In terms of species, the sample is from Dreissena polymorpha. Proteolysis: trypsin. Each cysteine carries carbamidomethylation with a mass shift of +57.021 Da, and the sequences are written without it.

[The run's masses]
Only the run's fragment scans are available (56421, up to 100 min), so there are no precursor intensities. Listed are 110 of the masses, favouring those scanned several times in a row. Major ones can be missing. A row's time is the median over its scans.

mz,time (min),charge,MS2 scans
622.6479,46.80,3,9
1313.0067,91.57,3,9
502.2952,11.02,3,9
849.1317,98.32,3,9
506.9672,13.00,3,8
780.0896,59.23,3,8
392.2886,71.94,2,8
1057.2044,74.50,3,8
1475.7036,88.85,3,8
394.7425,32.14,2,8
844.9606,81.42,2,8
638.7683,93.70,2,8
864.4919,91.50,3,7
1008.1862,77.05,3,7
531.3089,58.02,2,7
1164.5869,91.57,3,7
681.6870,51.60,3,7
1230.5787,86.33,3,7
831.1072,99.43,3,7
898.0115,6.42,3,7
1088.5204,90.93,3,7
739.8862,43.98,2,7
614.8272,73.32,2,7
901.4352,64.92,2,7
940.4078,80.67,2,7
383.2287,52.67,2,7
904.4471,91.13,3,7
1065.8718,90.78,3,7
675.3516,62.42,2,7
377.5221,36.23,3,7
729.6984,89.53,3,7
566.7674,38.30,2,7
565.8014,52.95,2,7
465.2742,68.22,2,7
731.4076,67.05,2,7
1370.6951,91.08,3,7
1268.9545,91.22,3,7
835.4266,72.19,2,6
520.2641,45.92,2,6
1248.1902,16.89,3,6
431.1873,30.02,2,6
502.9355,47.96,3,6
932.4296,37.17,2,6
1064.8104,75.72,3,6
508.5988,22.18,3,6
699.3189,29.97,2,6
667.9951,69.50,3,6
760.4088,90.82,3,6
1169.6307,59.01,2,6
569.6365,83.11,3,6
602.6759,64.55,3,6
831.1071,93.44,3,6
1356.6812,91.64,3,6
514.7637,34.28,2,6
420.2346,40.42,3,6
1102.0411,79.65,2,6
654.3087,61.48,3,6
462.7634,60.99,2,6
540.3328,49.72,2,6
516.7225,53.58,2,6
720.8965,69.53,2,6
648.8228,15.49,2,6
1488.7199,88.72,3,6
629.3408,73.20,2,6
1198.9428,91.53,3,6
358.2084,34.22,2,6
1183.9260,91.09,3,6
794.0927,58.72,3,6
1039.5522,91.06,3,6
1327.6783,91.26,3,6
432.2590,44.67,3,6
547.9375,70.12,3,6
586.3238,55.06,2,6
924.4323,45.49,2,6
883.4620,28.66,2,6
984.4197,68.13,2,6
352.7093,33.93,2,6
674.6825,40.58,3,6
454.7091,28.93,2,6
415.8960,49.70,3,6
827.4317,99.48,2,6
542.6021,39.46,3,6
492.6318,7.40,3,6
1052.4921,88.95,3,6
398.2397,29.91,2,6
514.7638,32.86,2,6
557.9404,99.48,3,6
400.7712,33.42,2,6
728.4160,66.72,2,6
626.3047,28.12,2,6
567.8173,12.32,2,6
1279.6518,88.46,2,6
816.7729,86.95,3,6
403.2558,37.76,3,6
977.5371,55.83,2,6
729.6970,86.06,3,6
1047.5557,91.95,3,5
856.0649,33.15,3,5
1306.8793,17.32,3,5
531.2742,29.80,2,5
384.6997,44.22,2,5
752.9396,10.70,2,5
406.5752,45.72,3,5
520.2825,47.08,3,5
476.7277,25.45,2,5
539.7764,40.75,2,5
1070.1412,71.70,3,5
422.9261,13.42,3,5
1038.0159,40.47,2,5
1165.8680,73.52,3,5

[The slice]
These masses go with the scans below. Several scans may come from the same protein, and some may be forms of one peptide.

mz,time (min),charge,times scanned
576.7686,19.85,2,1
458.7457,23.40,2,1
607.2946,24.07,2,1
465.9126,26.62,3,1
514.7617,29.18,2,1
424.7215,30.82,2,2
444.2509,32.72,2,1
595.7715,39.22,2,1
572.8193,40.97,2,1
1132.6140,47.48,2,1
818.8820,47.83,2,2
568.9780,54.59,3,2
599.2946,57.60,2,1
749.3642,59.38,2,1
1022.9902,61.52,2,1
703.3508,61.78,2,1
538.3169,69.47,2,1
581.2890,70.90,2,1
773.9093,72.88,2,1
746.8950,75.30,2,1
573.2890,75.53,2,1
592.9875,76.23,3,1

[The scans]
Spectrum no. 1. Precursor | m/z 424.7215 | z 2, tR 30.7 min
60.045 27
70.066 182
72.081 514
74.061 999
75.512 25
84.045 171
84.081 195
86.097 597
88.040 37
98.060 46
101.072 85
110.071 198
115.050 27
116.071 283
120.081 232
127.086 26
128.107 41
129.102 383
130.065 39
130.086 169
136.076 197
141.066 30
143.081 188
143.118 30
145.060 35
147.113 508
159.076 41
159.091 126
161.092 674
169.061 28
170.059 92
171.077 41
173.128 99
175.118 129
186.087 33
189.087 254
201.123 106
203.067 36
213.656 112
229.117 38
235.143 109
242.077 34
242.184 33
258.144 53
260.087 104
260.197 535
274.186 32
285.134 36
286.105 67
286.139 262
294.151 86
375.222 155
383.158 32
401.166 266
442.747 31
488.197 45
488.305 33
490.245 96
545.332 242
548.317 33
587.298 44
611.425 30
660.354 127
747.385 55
Peaks accounted for: 60.045 [imm. S]; 74.061 [a1]; 84.081 [imm. K-NH3]; 86.097 [imm. L/I]; 88.040 [imm. D]; 129.102 [y1-H2O]; 130.086 [y1-NH3]; 147.113 [y1]; 161.092 [a2]; 171.077 [b2-H2O]; 189.087 [b2]; 201.123 [int(ID-CO)]; 203.067 [int(SD)]; 229.117 [int(ID)]; 242.077 [int(SDG-H2O)]; 242.184 [y2-H2O]; 260.087 [int(SDG)]; 260.197 [y2]; 286.105 [b3-H2O]; 286.139 [int(DGI)]; 375.222 [y3]; 401.166 [int(DGID)]; 488.305 [y4]; 545.332 [y5]; 660.354 [y6]; 747.385 [y7]
Possible peptides:
* TSDGIDIK | confident

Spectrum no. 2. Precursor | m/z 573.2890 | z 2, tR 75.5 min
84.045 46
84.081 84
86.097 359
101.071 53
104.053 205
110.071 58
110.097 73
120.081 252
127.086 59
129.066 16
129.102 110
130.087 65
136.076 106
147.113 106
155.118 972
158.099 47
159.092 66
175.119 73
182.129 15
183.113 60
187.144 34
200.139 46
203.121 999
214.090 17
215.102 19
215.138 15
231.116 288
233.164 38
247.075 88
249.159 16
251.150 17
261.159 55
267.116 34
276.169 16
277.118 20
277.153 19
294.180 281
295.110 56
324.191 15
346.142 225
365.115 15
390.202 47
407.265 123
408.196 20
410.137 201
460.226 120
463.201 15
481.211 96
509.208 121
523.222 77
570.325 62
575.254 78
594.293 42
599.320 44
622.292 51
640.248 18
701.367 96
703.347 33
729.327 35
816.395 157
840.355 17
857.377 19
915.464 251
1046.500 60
Peaks accounted for: 84.081 [imm. K-NH3]; 86.097 [imm. L/I]; 104.053 [imm. M]; 120.081 [imm. F]; 129.102 [y1-H2O]; 130.087 [y1-NH3]; 136.076 [imm. Y]; 147.113 [y1]; 203.121 [a2]; 215.102 [int(VD)]; 231.116 [b2]; 233.164 [int(IF-CO)]; 247.075 [int(DM)]; 261.159 [int(IF)]; 267.116 [int(MY-CO)]; 276.169 [y2-H2O]; 277.153 [y2-NH3]; 294.180 [y2]; 295.110 [int(MY)]; 346.142 [int(MVD)]; 407.265 [y3]; 408.196 [int(MYI)]; 410.137 [int(DMY)]; 509.208 [int(VDMY)]; 523.222 [int(DMYI)]; 570.325 [y4]; 701.367 [y5]; 816.395 [y6]; 915.464 [y7]; 1046.500 [y8]
Possible peptides:
* VMVDMYIFK | confident

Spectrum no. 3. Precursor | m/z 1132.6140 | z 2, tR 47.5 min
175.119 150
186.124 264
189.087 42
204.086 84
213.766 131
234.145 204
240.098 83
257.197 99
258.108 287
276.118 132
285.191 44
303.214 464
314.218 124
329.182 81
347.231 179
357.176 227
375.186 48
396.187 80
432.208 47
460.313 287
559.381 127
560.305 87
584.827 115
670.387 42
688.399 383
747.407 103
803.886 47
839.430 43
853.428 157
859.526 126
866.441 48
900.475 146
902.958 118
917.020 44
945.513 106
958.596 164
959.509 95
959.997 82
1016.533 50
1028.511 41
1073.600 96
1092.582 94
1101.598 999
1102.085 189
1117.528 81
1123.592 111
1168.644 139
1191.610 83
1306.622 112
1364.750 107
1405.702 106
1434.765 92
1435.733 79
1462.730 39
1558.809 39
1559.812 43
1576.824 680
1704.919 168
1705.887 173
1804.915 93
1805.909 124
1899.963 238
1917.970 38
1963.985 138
Peaks accounted for: 186.124 [int(GK)]; 189.087 [b2]; 234.145 [y2]; 257.197 [int(KK)]; 258.108 [b3-H2O]; 276.118 [b3]; 285.191 [int(VGK)]; 314.218 [int(GKK)]; 347.231 [y3]; 357.176 [b4-H2O]; 375.186 [b4]; 432.208 [b5]; 460.313 [y4]; 559.381 [y5]; 560.305 [b6]; 670.387 [b7-H2O]; 688.399 [b7]; 803.886 [b16^2]; 853.428 [b17^2]; 859.526 [y9]; 900.475 [b9]; 902.958 [b18^2]; 917.020 [y17^2]; 945.513 [y18^2]; 958.596 [y10]; 959.509 [b19^2]; 1073.600 [y11]; 1123.592 [precursor-H2O^2]; 1191.610 [b11]; 1306.622 [b12]; 1364.750 [y13]; 1405.702 [b13]; 1462.730 [b14]; 1558.809 [y15-H2O]; 1559.812 [y15-NH3]; 1576.824 [y15]; 1704.919 [y16]; 1804.915 [b18]; 1805.909 [b18 iso1]; 1899.963 [b19-H2O]; 1917.970 [b19]
Possible peptides:
* STSVGKKPDQYDVGSGVVLLSK | confident

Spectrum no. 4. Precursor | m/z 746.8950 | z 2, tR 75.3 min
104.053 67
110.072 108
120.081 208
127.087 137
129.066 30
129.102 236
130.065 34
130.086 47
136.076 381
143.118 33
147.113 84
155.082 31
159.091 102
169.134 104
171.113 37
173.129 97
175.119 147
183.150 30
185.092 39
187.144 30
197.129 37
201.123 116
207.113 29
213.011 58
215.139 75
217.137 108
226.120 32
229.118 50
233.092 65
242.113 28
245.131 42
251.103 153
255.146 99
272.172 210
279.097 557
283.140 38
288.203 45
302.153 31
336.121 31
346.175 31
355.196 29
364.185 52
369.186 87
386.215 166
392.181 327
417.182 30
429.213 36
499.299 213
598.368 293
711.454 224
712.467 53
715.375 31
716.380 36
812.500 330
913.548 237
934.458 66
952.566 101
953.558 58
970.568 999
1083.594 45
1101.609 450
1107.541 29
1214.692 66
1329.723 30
Peaks accounted for: 104.053 [imm. M]; 136.076 [imm. Y]; 175.119 [y1]; 187.144 [int(TL-CO)]; 197.129 [int(TL-H2O)]; 201.123 [int(DL-CO)]; 215.139 [int(TL)]; 217.137 [int(LM-CO)]; 229.118 [int(DL)]; 245.131 [int(LM)]; 251.103 [a2]; 255.146 [y2-NH3]; 272.172 [y2]; 279.097 [b2]; 302.153 [int(LMG)]; 364.185 [a3]; 369.186 [y3-NH3]; 386.215 [y3]; 392.181 [b3]; 417.182 [int(DLMG)]; 499.299 [y4]; 598.368 [y5]; 711.454 [y6]; 812.500 [y7]; 913.548 [y8]; 952.566 [y9-H2O]; 970.568 [y9]; 1083.594 [y10-H2O]; 1101.609 [y10]; 1214.692 [y11]; 1329.723 [y12]
Possible peptides:
* YDLMGTTLVINPR | confident

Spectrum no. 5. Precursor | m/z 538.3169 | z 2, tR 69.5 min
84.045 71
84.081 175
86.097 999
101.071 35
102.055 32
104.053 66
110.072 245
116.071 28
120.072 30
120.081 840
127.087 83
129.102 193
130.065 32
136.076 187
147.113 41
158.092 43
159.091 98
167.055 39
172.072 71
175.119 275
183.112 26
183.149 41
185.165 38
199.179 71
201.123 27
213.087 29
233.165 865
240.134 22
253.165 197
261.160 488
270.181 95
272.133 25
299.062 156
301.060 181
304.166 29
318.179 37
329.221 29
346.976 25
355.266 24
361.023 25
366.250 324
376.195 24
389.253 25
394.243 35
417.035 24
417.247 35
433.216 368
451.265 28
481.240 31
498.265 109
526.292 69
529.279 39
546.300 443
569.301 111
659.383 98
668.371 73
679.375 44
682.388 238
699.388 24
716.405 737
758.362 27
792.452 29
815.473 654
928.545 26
Peaks accounted for: 86.097 [imm. L/I]; 120.081 [imm. F]; 158.092 [y1-NH3]; 175.119 [y1]; 233.165 [a2]; 261.160 [b2]; 270.181 [int(LVG)]; 272.133 [y2-NH3]; 376.195 [y3]; 389.253 [a4]; 417.247 [b4]; 433.216 [y4]; 546.300 [y5]; 659.383 [y6]; 716.405 [y7]; 815.473 [y8]
Possible peptides:
* FLVGILGSNR | confident

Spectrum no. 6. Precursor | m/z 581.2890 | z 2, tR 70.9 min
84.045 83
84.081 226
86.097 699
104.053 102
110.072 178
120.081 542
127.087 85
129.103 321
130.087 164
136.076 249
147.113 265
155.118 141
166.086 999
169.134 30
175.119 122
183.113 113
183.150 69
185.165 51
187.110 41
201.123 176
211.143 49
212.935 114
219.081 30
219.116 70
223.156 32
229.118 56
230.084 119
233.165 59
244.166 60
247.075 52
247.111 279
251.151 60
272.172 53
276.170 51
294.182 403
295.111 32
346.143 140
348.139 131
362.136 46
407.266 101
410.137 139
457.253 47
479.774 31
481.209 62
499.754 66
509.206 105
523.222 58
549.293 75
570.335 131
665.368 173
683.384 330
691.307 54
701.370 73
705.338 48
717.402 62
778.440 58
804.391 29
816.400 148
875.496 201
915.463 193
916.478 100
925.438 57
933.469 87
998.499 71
Compared with scan 2, this peptide measures about 16.00 Da heavier. The peaks in common include scan 2's y1, y2, y3, y4, y5, y6 and y7. Shifted by that mass: scan 2's b2 to 247.111.
Peaks accounted for: 84.081 [imm. K-NH3]; 86.097 [imm. L/I]; 104.053 [imm. M]; 120.081 [imm. F]; 129.103 [y1-H2O]; 130.087 [y1-NH3]; 136.076 [imm. Y]; 147.113 [y1]; 183.113 [b2-CH4SO]; 219.116 [a2]; 247.111 [b2]; 276.170 [y2-H2O]; 294.182 [y2]; 346.143 [int(VDM)]; 362.136 [int(M(ox)VD)]; 407.266 [y3]; 410.137 [int(DMY)]; 509.206 [int(VDMY)]; 523.222 [int(DMYI)]; 549.293 [precursor-CH4SO^2]; 570.335 [y4]; 701.370 [y5]; 816.400 [y6]; 915.463 [y7]; 998.499 [y8-CH4SO]
Possible peptides:
* VM(ox)VDMYIFK | confident

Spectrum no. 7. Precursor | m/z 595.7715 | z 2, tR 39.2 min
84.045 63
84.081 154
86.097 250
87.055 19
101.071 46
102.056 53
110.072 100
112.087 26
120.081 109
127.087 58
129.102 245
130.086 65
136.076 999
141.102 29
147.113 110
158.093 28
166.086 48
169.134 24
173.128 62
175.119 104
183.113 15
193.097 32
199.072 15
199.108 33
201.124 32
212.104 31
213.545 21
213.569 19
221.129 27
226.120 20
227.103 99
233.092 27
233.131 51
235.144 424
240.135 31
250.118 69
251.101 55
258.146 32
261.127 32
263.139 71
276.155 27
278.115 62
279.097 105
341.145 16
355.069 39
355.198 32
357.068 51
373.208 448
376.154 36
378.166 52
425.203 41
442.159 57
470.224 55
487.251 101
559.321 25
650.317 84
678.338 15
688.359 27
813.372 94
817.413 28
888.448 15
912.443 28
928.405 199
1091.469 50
Peaks accounted for: 84.045 [imm. E-H2O]; 84.081 [imm. K-NH3]; 87.055 [imm. N]; 102.056 [imm. E]; 129.102 [y1-H2O]; 130.086 [y1-NH3]; 136.076 [imm. Y]; 147.113 [y1]; 199.108 [int(PE-CO)]; 212.104 [int(NP)]; 227.103 [int(PE)]; 235.144 [a2]; 250.118 [int(YN-CO)]; 251.101 [int(YD-CO)]; 258.146 [y2-H2O]; 263.139 [b2]; 276.155 [y2]; 278.115 [int(YN)]; 279.097 [int(YD)]; 341.145 [int(NPE)]; 355.198 [y3-H2O]; 373.208 [y3]; 378.166 [b3]; 442.159 [int(YDY)]; 470.224 [y4-NH3]; 487.251 [y4]; 650.317 [y5]; 813.372 [y6]; 928.405 [y7]; 1091.469 [y8]
Possible peptides:
* VYDYYNPEK | confident

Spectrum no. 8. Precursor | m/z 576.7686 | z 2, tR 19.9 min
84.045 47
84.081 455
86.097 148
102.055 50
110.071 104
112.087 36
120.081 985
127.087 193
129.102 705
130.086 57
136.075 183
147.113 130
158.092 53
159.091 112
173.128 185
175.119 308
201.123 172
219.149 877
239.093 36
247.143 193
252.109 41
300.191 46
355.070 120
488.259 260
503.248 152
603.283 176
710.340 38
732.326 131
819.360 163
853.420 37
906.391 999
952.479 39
Peaks accounted for: 84.045 [imm. E-H2O]; 102.055 [imm. E]; 112.087 [imm. R-NH3]; 120.081 [imm. F]; 158.092 [y1-NH3]; 175.119 [y1]; 219.149 [a2]; 247.143 [b2]; 488.259 [y4]; 603.283 [y5]; 732.326 [y6]; 819.360 [y7]; 906.391 [y8]
Possible peptides:
* FVSSEDANQR | confident
Probably mixed in: SIVVHNPDGSK, 2+, precursor 576.80. Ions: 147.113 [y1]; 201.123 [b2]; 300.191 [b3]; 503.248 [y5]; 853.420 [y8]; 952.479 [y9]

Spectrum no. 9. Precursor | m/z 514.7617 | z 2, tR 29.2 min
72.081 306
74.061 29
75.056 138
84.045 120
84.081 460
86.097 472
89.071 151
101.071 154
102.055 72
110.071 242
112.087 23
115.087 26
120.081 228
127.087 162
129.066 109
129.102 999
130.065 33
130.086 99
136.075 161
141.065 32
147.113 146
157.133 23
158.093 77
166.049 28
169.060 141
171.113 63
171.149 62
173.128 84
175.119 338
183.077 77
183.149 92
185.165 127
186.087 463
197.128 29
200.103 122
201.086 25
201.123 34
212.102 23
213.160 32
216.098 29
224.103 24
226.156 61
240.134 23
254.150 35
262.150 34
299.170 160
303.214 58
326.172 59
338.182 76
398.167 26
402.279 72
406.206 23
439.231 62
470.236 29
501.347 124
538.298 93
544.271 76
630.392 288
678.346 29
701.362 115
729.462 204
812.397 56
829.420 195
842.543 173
Peaks accounted for: 72.081 [imm. V]; 74.061 [imm. T]; 84.045 [imm. Q-NH3]; 101.071 [imm. Q]; 112.087 [imm. R-NH3]; 136.075 [imm. Y]; 158.093 [y1-NH3]; 175.119 [y1]; 183.077 [b2-NH3]; 200.103 [b2]; 338.182 [y2]; 406.206 [y6-H2O^2]; 439.231 [y3]; 470.236 [y7-H2O^2]; 538.298 [y4]; 701.362 [y5]; 812.397 [y6-NH3]; 829.420 [y6]
Possible peptides:
* AQQYVTYR | confident
Probably mixed in: GQLVEVVKR, 2+, precursor 514.32. Ions: 186.087 [b2]; 299.170 [b3]; 303.214 [y2]; 402.279 [y3]; 501.347 [y4]; 630.392 [y5]; 729.462 [y6]; 842.543 [y7]

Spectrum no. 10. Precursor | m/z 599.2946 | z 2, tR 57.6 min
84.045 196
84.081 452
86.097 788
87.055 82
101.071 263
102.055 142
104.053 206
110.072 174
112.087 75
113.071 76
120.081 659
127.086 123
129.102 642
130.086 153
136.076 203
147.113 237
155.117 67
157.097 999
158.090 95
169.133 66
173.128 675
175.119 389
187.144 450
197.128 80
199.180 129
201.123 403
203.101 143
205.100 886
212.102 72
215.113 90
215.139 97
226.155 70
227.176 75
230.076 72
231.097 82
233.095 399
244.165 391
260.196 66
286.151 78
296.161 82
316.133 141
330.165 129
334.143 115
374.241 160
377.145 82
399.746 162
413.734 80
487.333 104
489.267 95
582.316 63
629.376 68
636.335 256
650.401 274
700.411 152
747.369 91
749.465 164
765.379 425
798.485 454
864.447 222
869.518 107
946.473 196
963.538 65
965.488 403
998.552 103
Peaks accounted for: 84.045 [imm. E-H2O]; 84.081 [imm. K-NH3]; 86.097 [imm. L/I]; 87.055 [imm. N]; 102.055 [imm. E]; 104.053 [imm. M]; 120.081 [imm. F]; 129.102 [y1-H2O]; 130.086 [y1-NH3]; 147.113 [y1]; 205.100 [a2]; 233.095 [b2]; 260.196 [y2]; 316.133 [b3-H2O]; 330.165 [int(TVE)]; 334.143 [b3]; 374.241 [y3]; 377.145 [int(FDN)]; 489.267 [y4]; 636.335 [y5]; 747.369 [y6-H2O]; 765.379 [y6]; 864.447 [y7]; 965.488 [y8]
Possible peptides:
* TMTVEFDNLK | confident

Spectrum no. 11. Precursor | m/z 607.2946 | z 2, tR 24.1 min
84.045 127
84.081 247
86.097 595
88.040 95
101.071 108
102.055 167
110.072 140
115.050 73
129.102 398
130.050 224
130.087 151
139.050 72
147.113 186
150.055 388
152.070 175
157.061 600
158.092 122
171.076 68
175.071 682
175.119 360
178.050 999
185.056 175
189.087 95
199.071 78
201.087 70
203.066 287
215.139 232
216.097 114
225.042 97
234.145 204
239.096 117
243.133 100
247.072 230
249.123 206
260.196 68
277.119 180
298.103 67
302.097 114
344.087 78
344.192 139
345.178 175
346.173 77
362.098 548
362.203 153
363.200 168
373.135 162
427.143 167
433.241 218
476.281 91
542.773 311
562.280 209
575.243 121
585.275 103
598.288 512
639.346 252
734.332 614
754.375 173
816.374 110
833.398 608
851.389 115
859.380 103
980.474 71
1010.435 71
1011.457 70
Peaks accounted for: 84.045 [imm. E-H2O]; 86.097 [imm. L/I]; 101.071 [imm. Q]; 102.055 [a1]; 158.092 [y1-NH3]; 175.119 [y1]; 346.173 [y3-NH3]; 363.200 [y3]; 476.281 [y4]; 542.773 [y9^2]; 575.243 [b5]; 598.288 [precursor-H2O^2]; 639.346 [y5]; 833.398 [b7-H2O]; 851.389 [b7]
Possible peptides:
* EQM(ox)LGYLSTR | possible

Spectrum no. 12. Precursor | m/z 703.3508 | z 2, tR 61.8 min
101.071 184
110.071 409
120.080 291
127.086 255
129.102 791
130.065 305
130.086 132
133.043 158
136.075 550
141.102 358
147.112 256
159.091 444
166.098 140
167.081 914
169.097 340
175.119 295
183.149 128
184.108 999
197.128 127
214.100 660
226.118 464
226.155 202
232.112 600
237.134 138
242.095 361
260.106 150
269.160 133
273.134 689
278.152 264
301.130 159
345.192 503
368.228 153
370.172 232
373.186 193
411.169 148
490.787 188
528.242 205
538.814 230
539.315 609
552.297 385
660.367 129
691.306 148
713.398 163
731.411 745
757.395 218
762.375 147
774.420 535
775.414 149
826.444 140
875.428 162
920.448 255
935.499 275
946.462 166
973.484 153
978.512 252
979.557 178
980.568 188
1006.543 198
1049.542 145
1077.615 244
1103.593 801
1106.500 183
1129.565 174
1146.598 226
Peaks accounted for: 101.071 [a1]; 120.080 [imm. F]; 129.102 [y1-H2O]; 130.086 [y1-NH3]; 147.112 [y1]; 232.112 [a2]; 242.095 [b2-H2O]; 260.106 [b2]; 278.152 [y2]; 411.169 [b4-NH3]; 757.395 [y6-NH3]; 774.420 [y6]; 978.512 [y8]; 1049.542 [y9]; 1129.565 [y10-NH3]; 1146.598 [y10]
Possible peptides:
* QMPAGFPK(carb)VEMK | probable

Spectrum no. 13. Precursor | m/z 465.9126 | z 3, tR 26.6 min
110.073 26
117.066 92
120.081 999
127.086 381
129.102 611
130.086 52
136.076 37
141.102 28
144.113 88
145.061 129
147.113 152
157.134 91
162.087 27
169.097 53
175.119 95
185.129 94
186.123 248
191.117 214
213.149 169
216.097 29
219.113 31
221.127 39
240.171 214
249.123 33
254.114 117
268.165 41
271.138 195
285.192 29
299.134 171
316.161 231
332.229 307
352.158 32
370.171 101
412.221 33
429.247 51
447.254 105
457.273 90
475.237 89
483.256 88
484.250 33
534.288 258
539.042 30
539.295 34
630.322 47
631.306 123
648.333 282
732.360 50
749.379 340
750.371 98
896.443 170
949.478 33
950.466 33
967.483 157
Peaks accounted for: 117.066 [a2]; 120.081 [imm. F]; 129.102 [y1-H2O]; 130.086 [y1-NH3]; 145.061 [b2]; 147.113 [y1]; 157.134 [int(IA-CO)]; 185.129 [int(IA)]; 186.123 [int(GK)]; 191.117 [int(AF-CO)]; 216.097 [int(TN)]; 219.113 [int(AF)]; 221.127 [int(FT-CO)]; 249.123 [int(FT)]; 285.192 [int(K(carb)I)]; 299.134 [b3-NH3]; 316.161 [b3]; 332.229 [y3]; 412.221 [b4-NH3]; 429.247 [b4]; 447.254 [y4]; 475.237 [b9^2]; 483.256 [b5-NH3]; 484.250 [y9^2]; 534.288 [y5]; 630.322 [b6-NH3]; 631.306 [y6-NH3]; 648.333 [y6]; 732.360 [y7-NH3]; 749.379 [y7]; 896.443 [y8]; 949.478 [b9]; 950.466 [y9-NH3]; 967.483 [y9]
Possible peptides:
* SGK(carb)IAFTNSDGKK | likely
* (carb)-SGKIAFTNSDGKK | unlikely

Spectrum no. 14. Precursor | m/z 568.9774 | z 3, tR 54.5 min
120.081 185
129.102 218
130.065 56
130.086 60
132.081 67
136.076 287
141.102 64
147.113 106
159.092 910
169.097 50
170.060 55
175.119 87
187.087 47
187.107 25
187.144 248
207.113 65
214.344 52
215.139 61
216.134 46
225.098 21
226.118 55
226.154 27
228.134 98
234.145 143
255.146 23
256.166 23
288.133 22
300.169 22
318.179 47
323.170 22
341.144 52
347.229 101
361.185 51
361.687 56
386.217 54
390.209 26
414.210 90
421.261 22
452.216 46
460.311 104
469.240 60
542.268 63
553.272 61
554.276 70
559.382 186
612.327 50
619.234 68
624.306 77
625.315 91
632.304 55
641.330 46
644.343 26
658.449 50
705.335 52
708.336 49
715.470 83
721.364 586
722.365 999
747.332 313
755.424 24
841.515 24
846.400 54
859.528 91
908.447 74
Compared with scan 3, the neutral mass is about 559.30 Da lighter. The peaks in common include scan 3's y2, y3, y4, y5 and y9. Shifted by that mass: that scan's b11 to 632.304 (b5 here), b12 to 747.332 (b6 here), b13 to 846.400 (b7 here).
Peaks accounted for: 129.102 [y1-H2O]; 130.086 [y1-NH3]; 136.076 [imm. Y]; 147.113 [y1]; 216.134 [y2-H2O]; 226.118 [b4-H2O^2]; 226.154 [b2]; 234.145 [y2]; 256.166 [int(GVV)]; 323.170 [b3-H2O]; 341.144 [int(PDQ)]; 347.229 [y3]; 421.261 [y9-H2O^2]; 452.216 [b8^2]; 460.311 [y4]; 469.240 [b4]; 559.382 [y5]; 619.234 [int(PDQYD)]; 632.304 [b5]; 658.449 [y6]; 715.470 [y7]; 747.332 [b6]; 841.515 [y9-H2O]; 846.400 [b7]; 859.528 [y9]
Possible peptides:
* KPDQYDVGSGVVLLSK | confident

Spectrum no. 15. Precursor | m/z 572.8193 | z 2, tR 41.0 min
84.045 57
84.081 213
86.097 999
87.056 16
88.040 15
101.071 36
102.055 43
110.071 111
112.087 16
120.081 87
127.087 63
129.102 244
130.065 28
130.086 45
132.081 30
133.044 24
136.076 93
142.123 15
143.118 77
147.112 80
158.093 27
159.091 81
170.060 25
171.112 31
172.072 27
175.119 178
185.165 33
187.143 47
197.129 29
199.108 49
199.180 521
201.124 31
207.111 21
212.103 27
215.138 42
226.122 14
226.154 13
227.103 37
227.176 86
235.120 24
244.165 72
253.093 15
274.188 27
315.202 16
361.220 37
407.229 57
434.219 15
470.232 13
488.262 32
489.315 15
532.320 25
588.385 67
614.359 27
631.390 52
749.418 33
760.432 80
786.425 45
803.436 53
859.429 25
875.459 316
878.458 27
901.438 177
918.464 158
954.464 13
Peaks accounted for: 86.097 [imm. L/I]; 88.040 [imm. D]; 112.087 [imm. R-NH3]; 158.093 [y1-NH3]; 175.119 [y1]; 199.180 [a2]; 227.176 [b2]; 274.188 [y2]; 361.220 [y3]; 532.320 [y4]; 614.359 [y5-NH3]; 631.390 [y5]; 803.436 [y7]; 901.438 [y8-NH3]; 918.464 [y8]
Possible peptides:
* LIDGDVK(carb)SVR | probable

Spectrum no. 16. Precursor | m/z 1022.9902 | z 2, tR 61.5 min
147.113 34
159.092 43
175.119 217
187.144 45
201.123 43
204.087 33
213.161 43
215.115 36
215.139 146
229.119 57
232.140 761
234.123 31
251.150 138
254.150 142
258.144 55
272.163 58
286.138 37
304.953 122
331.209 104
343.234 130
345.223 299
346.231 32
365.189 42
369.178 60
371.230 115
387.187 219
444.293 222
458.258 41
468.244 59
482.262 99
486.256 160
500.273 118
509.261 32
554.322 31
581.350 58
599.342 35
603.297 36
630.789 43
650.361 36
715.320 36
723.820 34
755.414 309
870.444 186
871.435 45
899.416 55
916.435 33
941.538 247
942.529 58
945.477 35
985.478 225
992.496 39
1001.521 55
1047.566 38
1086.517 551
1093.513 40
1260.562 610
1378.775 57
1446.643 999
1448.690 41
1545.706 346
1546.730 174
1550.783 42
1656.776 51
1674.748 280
Peaks accounted for: nothing assigned
Possible peptides: unknown

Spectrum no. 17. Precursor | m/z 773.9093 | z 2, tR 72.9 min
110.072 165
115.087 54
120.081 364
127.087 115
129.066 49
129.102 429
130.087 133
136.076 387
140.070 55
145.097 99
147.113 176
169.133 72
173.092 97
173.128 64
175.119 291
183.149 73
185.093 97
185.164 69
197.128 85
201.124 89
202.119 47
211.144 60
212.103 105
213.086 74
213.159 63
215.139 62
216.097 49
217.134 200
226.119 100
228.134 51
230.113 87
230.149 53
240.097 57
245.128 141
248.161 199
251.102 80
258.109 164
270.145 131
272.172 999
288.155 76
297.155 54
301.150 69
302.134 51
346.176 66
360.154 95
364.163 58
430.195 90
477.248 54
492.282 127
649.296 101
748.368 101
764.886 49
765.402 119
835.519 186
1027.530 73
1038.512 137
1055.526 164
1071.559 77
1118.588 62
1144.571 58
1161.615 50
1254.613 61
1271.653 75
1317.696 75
Peaks accounted for: 120.081 [imm. F]; 129.102 [y1-H2O]; 130.087 [y1-NH3]; 147.113 [y1]; 202.119 [a2]; 212.103 [b2-H2O]; 213.086 [b2-NH3]; 230.113 [b2]; 230.149 [y2-H2O]; 248.161 [y2]; 346.176 [int(PFT)]; 360.154 [b3-NH3]; 492.282 [y4]; 1027.530 [a8]; 1038.512 [b8-NH3]; 1055.526 [b8]; 1071.559 [y8]; 1317.696 [y10]
Possible peptides:
* QTFVFRFEPFTK | probable

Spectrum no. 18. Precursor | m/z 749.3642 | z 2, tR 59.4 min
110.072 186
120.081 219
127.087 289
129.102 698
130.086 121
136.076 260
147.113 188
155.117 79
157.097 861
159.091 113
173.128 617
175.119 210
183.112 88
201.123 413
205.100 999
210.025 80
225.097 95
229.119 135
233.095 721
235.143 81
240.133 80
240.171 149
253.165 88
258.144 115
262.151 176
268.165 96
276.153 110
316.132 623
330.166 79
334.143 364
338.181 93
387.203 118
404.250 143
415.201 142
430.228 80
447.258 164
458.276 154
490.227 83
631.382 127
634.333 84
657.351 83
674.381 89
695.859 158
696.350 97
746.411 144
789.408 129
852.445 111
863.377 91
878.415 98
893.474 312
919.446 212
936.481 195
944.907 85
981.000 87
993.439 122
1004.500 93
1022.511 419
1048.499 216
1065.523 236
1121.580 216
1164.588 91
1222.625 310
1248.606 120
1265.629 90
Against scan 10, the neutral mass is about 300.14 Da heavier. Recurring here: scan 10's b2, b3 and y1. Shifted by that mass: that scan's y3 to 674.381 (y5 here), y4 to 789.408 (y6 here), y5 to 936.481 (y7 here), y6 to 1065.523 (y8 here), y7 to 1164.588 (y9 here).
Peaks accounted for: 120.081 [imm. F]; 129.102 [y1-H2O]; 130.086 [y1-NH3]; 147.113 [y1]; 205.100 [a2]; 233.095 [b2]; 258.144 [y2-H2O]; 276.153 [y2]; 316.132 [b3-H2O]; 330.166 [int(TVE)]; 334.143 [b3]; 415.201 [b4-H2O]; 430.228 [y3-NH3]; 447.258 [y3]; 490.227 [int(FDNL)]; 657.351 [y5-NH3]; 674.381 [y5]; 789.408 [y6]; 919.446 [y7-NH3]; 936.481 [y7]; 1048.499 [y8-NH3]; 1065.523 [y8]; 1164.588 [y9]; 1248.606 [y10-NH3]; 1265.629 [y10]
Possible peptides:
* TMTVEFDNLK(carb)EK | probable

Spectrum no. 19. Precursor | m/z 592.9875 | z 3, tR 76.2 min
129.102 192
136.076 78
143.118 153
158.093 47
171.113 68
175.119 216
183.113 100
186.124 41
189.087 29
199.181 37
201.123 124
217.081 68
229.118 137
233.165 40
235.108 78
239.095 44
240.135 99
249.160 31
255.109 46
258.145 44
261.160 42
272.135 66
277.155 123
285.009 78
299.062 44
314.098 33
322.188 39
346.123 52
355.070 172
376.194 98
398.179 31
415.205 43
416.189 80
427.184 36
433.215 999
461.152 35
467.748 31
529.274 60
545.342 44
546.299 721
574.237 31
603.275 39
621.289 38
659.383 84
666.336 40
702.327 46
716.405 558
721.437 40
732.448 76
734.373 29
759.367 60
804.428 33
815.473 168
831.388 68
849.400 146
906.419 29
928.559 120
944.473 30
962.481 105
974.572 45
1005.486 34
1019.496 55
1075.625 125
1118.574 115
Against scan 5, this peptide measures about 701.32 Da heavier. Shared peaks include scan 5's y1, y3, y4, y5, y6, y7 and y8. Shifted by that mass: that scan's b2 to 962.481 (b8 here), b4 to 1118.574 (b10 here).
Peaks accounted for: 143.118 [int(GI-CO)]; 158.093 [y1-NH3]; 171.113 [int(GI)]; 175.119 [y1]; 189.087 [int(SQ(deam)-CO)]; 201.123 [a2]; 217.081 [int(SQ(deam))]; 229.118 [b2]; 233.165 [int(FL-CO)]; 240.135 [int(EK-H2O)]; 258.145 [int(EK)]; 261.160 [int(FL)]; 272.135 [y2-NH3]; 346.123 [int(SQ(deam)E)]; 376.194 [y3]; 415.205 [y4-H2O]; 416.189 [y4-NH3]; 427.184 [b4-H2O]; 433.215 [y4]; 461.152 [int(DSQ(deam)E)]; 529.274 [y5-NH3]; 546.299 [y5]; 574.237 [b5]; 659.383 [y6]; 702.327 [b6]; 716.405 [y7]; 815.473 [y8]; 831.388 [b7-H2O]; 849.400 [b7]; 928.559 [y9]; 944.473 [b8-H2O]; 962.481 [b8]; 1075.625 [y10]; 1118.574 [b10]
Possible peptides:
* LDSQ(deam)EKFLVGILGSNR | probable

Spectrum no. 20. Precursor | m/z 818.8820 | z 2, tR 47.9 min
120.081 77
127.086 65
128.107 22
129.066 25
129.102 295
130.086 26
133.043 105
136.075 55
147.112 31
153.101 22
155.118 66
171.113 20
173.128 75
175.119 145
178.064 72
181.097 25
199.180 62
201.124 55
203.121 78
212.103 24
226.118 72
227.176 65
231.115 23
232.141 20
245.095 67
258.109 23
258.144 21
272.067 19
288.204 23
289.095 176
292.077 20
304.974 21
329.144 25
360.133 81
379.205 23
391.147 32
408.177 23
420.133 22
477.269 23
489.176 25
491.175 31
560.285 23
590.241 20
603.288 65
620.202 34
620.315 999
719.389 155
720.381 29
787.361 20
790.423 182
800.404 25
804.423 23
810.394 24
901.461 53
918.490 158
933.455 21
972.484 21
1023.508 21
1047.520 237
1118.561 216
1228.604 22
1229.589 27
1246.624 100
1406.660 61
Peaks accounted for: 120.081 [imm. F]; 133.043 [imm. C(cam)]; 171.113 [int(AV)]; 175.119 [y1]; 203.121 [a2]; 231.115 [b2]; 232.141 [y2]; 258.109 [int(EQ)]; 289.095 [int(CQ)]; 292.077 [int(MC)]; 329.144 [int(QAE)]; 360.133 [int(CQA)]; 379.205 [y3]; 391.147 [b3]; 489.176 [int(CQAE)]; 491.175 [int(MCQA)]; 590.241 [b5]; 603.288 [y6-NH3]; 620.315 [y6]; 719.389 [y7]; 790.423 [y8]; 901.461 [y9-NH3]; 918.490 [y9]; 1047.520 [y10]; 1118.561 [y11]; 1228.604 [y12-H2O]; 1229.589 [y12-NH3]; 1246.624 [y12]; 1406.660 [y13]
Possible peptides:
* VMCQAEQAVPGSFGR | confident

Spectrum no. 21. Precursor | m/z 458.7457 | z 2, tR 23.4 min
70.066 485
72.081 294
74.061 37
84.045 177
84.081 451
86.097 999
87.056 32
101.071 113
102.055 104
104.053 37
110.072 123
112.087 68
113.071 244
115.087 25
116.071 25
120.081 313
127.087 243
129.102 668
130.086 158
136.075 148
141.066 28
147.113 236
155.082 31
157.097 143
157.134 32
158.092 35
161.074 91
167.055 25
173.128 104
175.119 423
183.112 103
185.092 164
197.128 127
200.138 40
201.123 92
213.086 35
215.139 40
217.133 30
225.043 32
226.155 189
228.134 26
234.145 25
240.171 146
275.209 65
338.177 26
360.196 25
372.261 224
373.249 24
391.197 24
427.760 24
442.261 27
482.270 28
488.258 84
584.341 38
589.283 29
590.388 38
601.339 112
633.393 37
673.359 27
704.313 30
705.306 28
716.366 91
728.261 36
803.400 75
Peaks accounted for: 84.045 [imm. Q-NH3]; 86.097 [imm. L/I]; 87.056 [imm. N]; 101.071 [imm. Q]; 112.087 [imm. R-NH3]; 158.092 [y1-NH3]; 173.128 [a2]; 175.119 [y1]; 183.112 [b2-H2O]; 201.123 [b2]; 360.196 [y3]; 488.258 [y4]; 601.339 [y5]; 716.366 [y6]; 803.400 [y7]
Possible peptides:
* LSDLQNAR | confident

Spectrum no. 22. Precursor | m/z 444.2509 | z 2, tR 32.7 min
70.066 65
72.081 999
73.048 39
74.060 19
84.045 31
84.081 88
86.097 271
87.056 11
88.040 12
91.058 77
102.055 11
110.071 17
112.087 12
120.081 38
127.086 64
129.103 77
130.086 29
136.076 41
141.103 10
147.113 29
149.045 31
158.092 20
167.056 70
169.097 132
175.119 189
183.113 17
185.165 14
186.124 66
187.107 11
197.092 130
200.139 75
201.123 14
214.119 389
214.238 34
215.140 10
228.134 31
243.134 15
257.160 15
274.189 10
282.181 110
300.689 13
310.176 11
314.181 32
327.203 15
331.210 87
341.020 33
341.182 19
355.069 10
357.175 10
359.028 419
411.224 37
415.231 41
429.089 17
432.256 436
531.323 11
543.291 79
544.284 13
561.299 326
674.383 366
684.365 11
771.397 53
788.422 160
Peaks accounted for: 72.081 [imm. V]; 74.060 [imm. T]; 84.045 [imm. E-H2O]; 86.097 [imm. L/I]; 87.056 [imm. N]; 102.055 [imm. E]; 112.087 [imm. R-NH3]; 158.092 [y1-NH3]; 175.119 [y1]; 186.124 [a2]; 197.092 [b2-NH3]; 200.139 [int(NL-CO)]; 214.119 [b2]; 215.140 [int(LE-CO)]; 228.134 [int(NL)]; 243.134 [int(LE)]; 257.160 [y2-NH3]; 274.189 [y2]; 310.176 [b3-NH3]; 314.181 [y3-NH3]; 327.203 [b3]; 331.210 [y3]; 357.175 [int(NLE)]; 415.231 [y4-NH3]; 432.256 [y4]; 543.291 [y5-H2O]; 561.299 [y5]; 674.383 [y6]; 771.397 [y7-NH3]; 788.422 [y7]
Possible peptides:
* VNLETGVR | confident

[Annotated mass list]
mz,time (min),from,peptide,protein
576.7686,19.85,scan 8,FVSSEDANQR,Receptor ligand binding region domain-containing protein (A0A9D4ILA7)
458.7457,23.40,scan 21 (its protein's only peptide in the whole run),LSDLQNAR,NACHT domain-containing protein (A0A9D4QV91) (rests on one peptide)
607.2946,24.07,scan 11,EQM(ox)LGYLSTR (uncertain),"NTR domain-containing protein (A0A9D4E2J1), if the peptide is right"
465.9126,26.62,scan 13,SGK(carb)IAFTNSDGKK (site uncertain),Uncharacterized protein (A0A9D3YEM0)
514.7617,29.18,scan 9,AQQYVTYR,Receptor ligand binding region domain-containing protein (A0A9D4ILA7)
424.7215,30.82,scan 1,TSDGIDIK,Uncharacterized protein (A0A9D3YEM0)
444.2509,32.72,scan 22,VNLETGVR,NTR domain-containing protein (A0A9D4E2J1)
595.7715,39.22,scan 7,VYDYYNPEK,NTR domain-containing protein (A0A9D4E2J1)
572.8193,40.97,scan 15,LIDGDVK(carb)SVR,NTR domain-containing protein (A0A9D4E2J1)
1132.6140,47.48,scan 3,STSVGKKPDQYDVGSGVVLLSK,Uncharacterized protein (A0A9D3YEM0)
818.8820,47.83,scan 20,VMCQAEQAVPGSFGR,NTR domain-containing protein (A0A9D4E2J1)
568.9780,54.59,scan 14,KPDQYDVGSGVVLLSK,Uncharacterized protein (A0A9D3YEM0)
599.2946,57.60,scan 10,TMTVEFDNLK,Uncharacterized protein (A0A9D3YEM0)
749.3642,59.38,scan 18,TMTVEFDNLK(carb)EK,Uncharacterized protein (A0A9D3YEM0)
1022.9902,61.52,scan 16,unknown,-
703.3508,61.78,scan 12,QMPAGFPK(carb)VEMK,Uncharacterized protein (A0A9D3YEM0)
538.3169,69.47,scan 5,FLVGILGSNR,NTR domain-containing protein (A0A9D4E2J1)
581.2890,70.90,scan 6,VM(ox)VDMYIFK,Uncharacterized protein (A0A9D3YEM0)
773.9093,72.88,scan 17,QTFVFRFEPFTK,Uncharacterized protein (A0A9D3YEM0)
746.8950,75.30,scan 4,YDLMGTTLVINPR,NTR domain-containing protein (A0A9D4E2J1)
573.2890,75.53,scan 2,VMVDMYIFK,Uncharacterized protein (A0A9D3YEM0)
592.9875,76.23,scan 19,LDSQ(deam)EKFLVGILGSNR,NTR domain-containing protein (A0A9D4E2J1)

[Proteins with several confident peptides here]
- Scans 1, 2, 3, 6, 10, 12, 13, 14, 17 and 18: 9 peptides of Uncharacterized protein (DPMN_074247, A0A9D3YEM0). These scans cover residues 14-25, 29-40, 82-114, 160-168 and 227-248 of its 327 residues.
- Scans 4, 5, 7, 15, 19, 20 and 22: 7 peptides of NTR domain-containing protein (DPMN_172131, A0A9D4E2J1). These scans cover residues 35-50, 1113-1127, 1473-1480, 1545-1553 and 1701-1723 of its 1747 residues. Scan 11 may belong here too.
- Scans 8 and 9: 2 peptides of Receptor ligand binding region domain-containing protein (DPMN_157710, A0A9D4ILA7). These scans cover residues 107-114 and 247-256 of its 464 residues.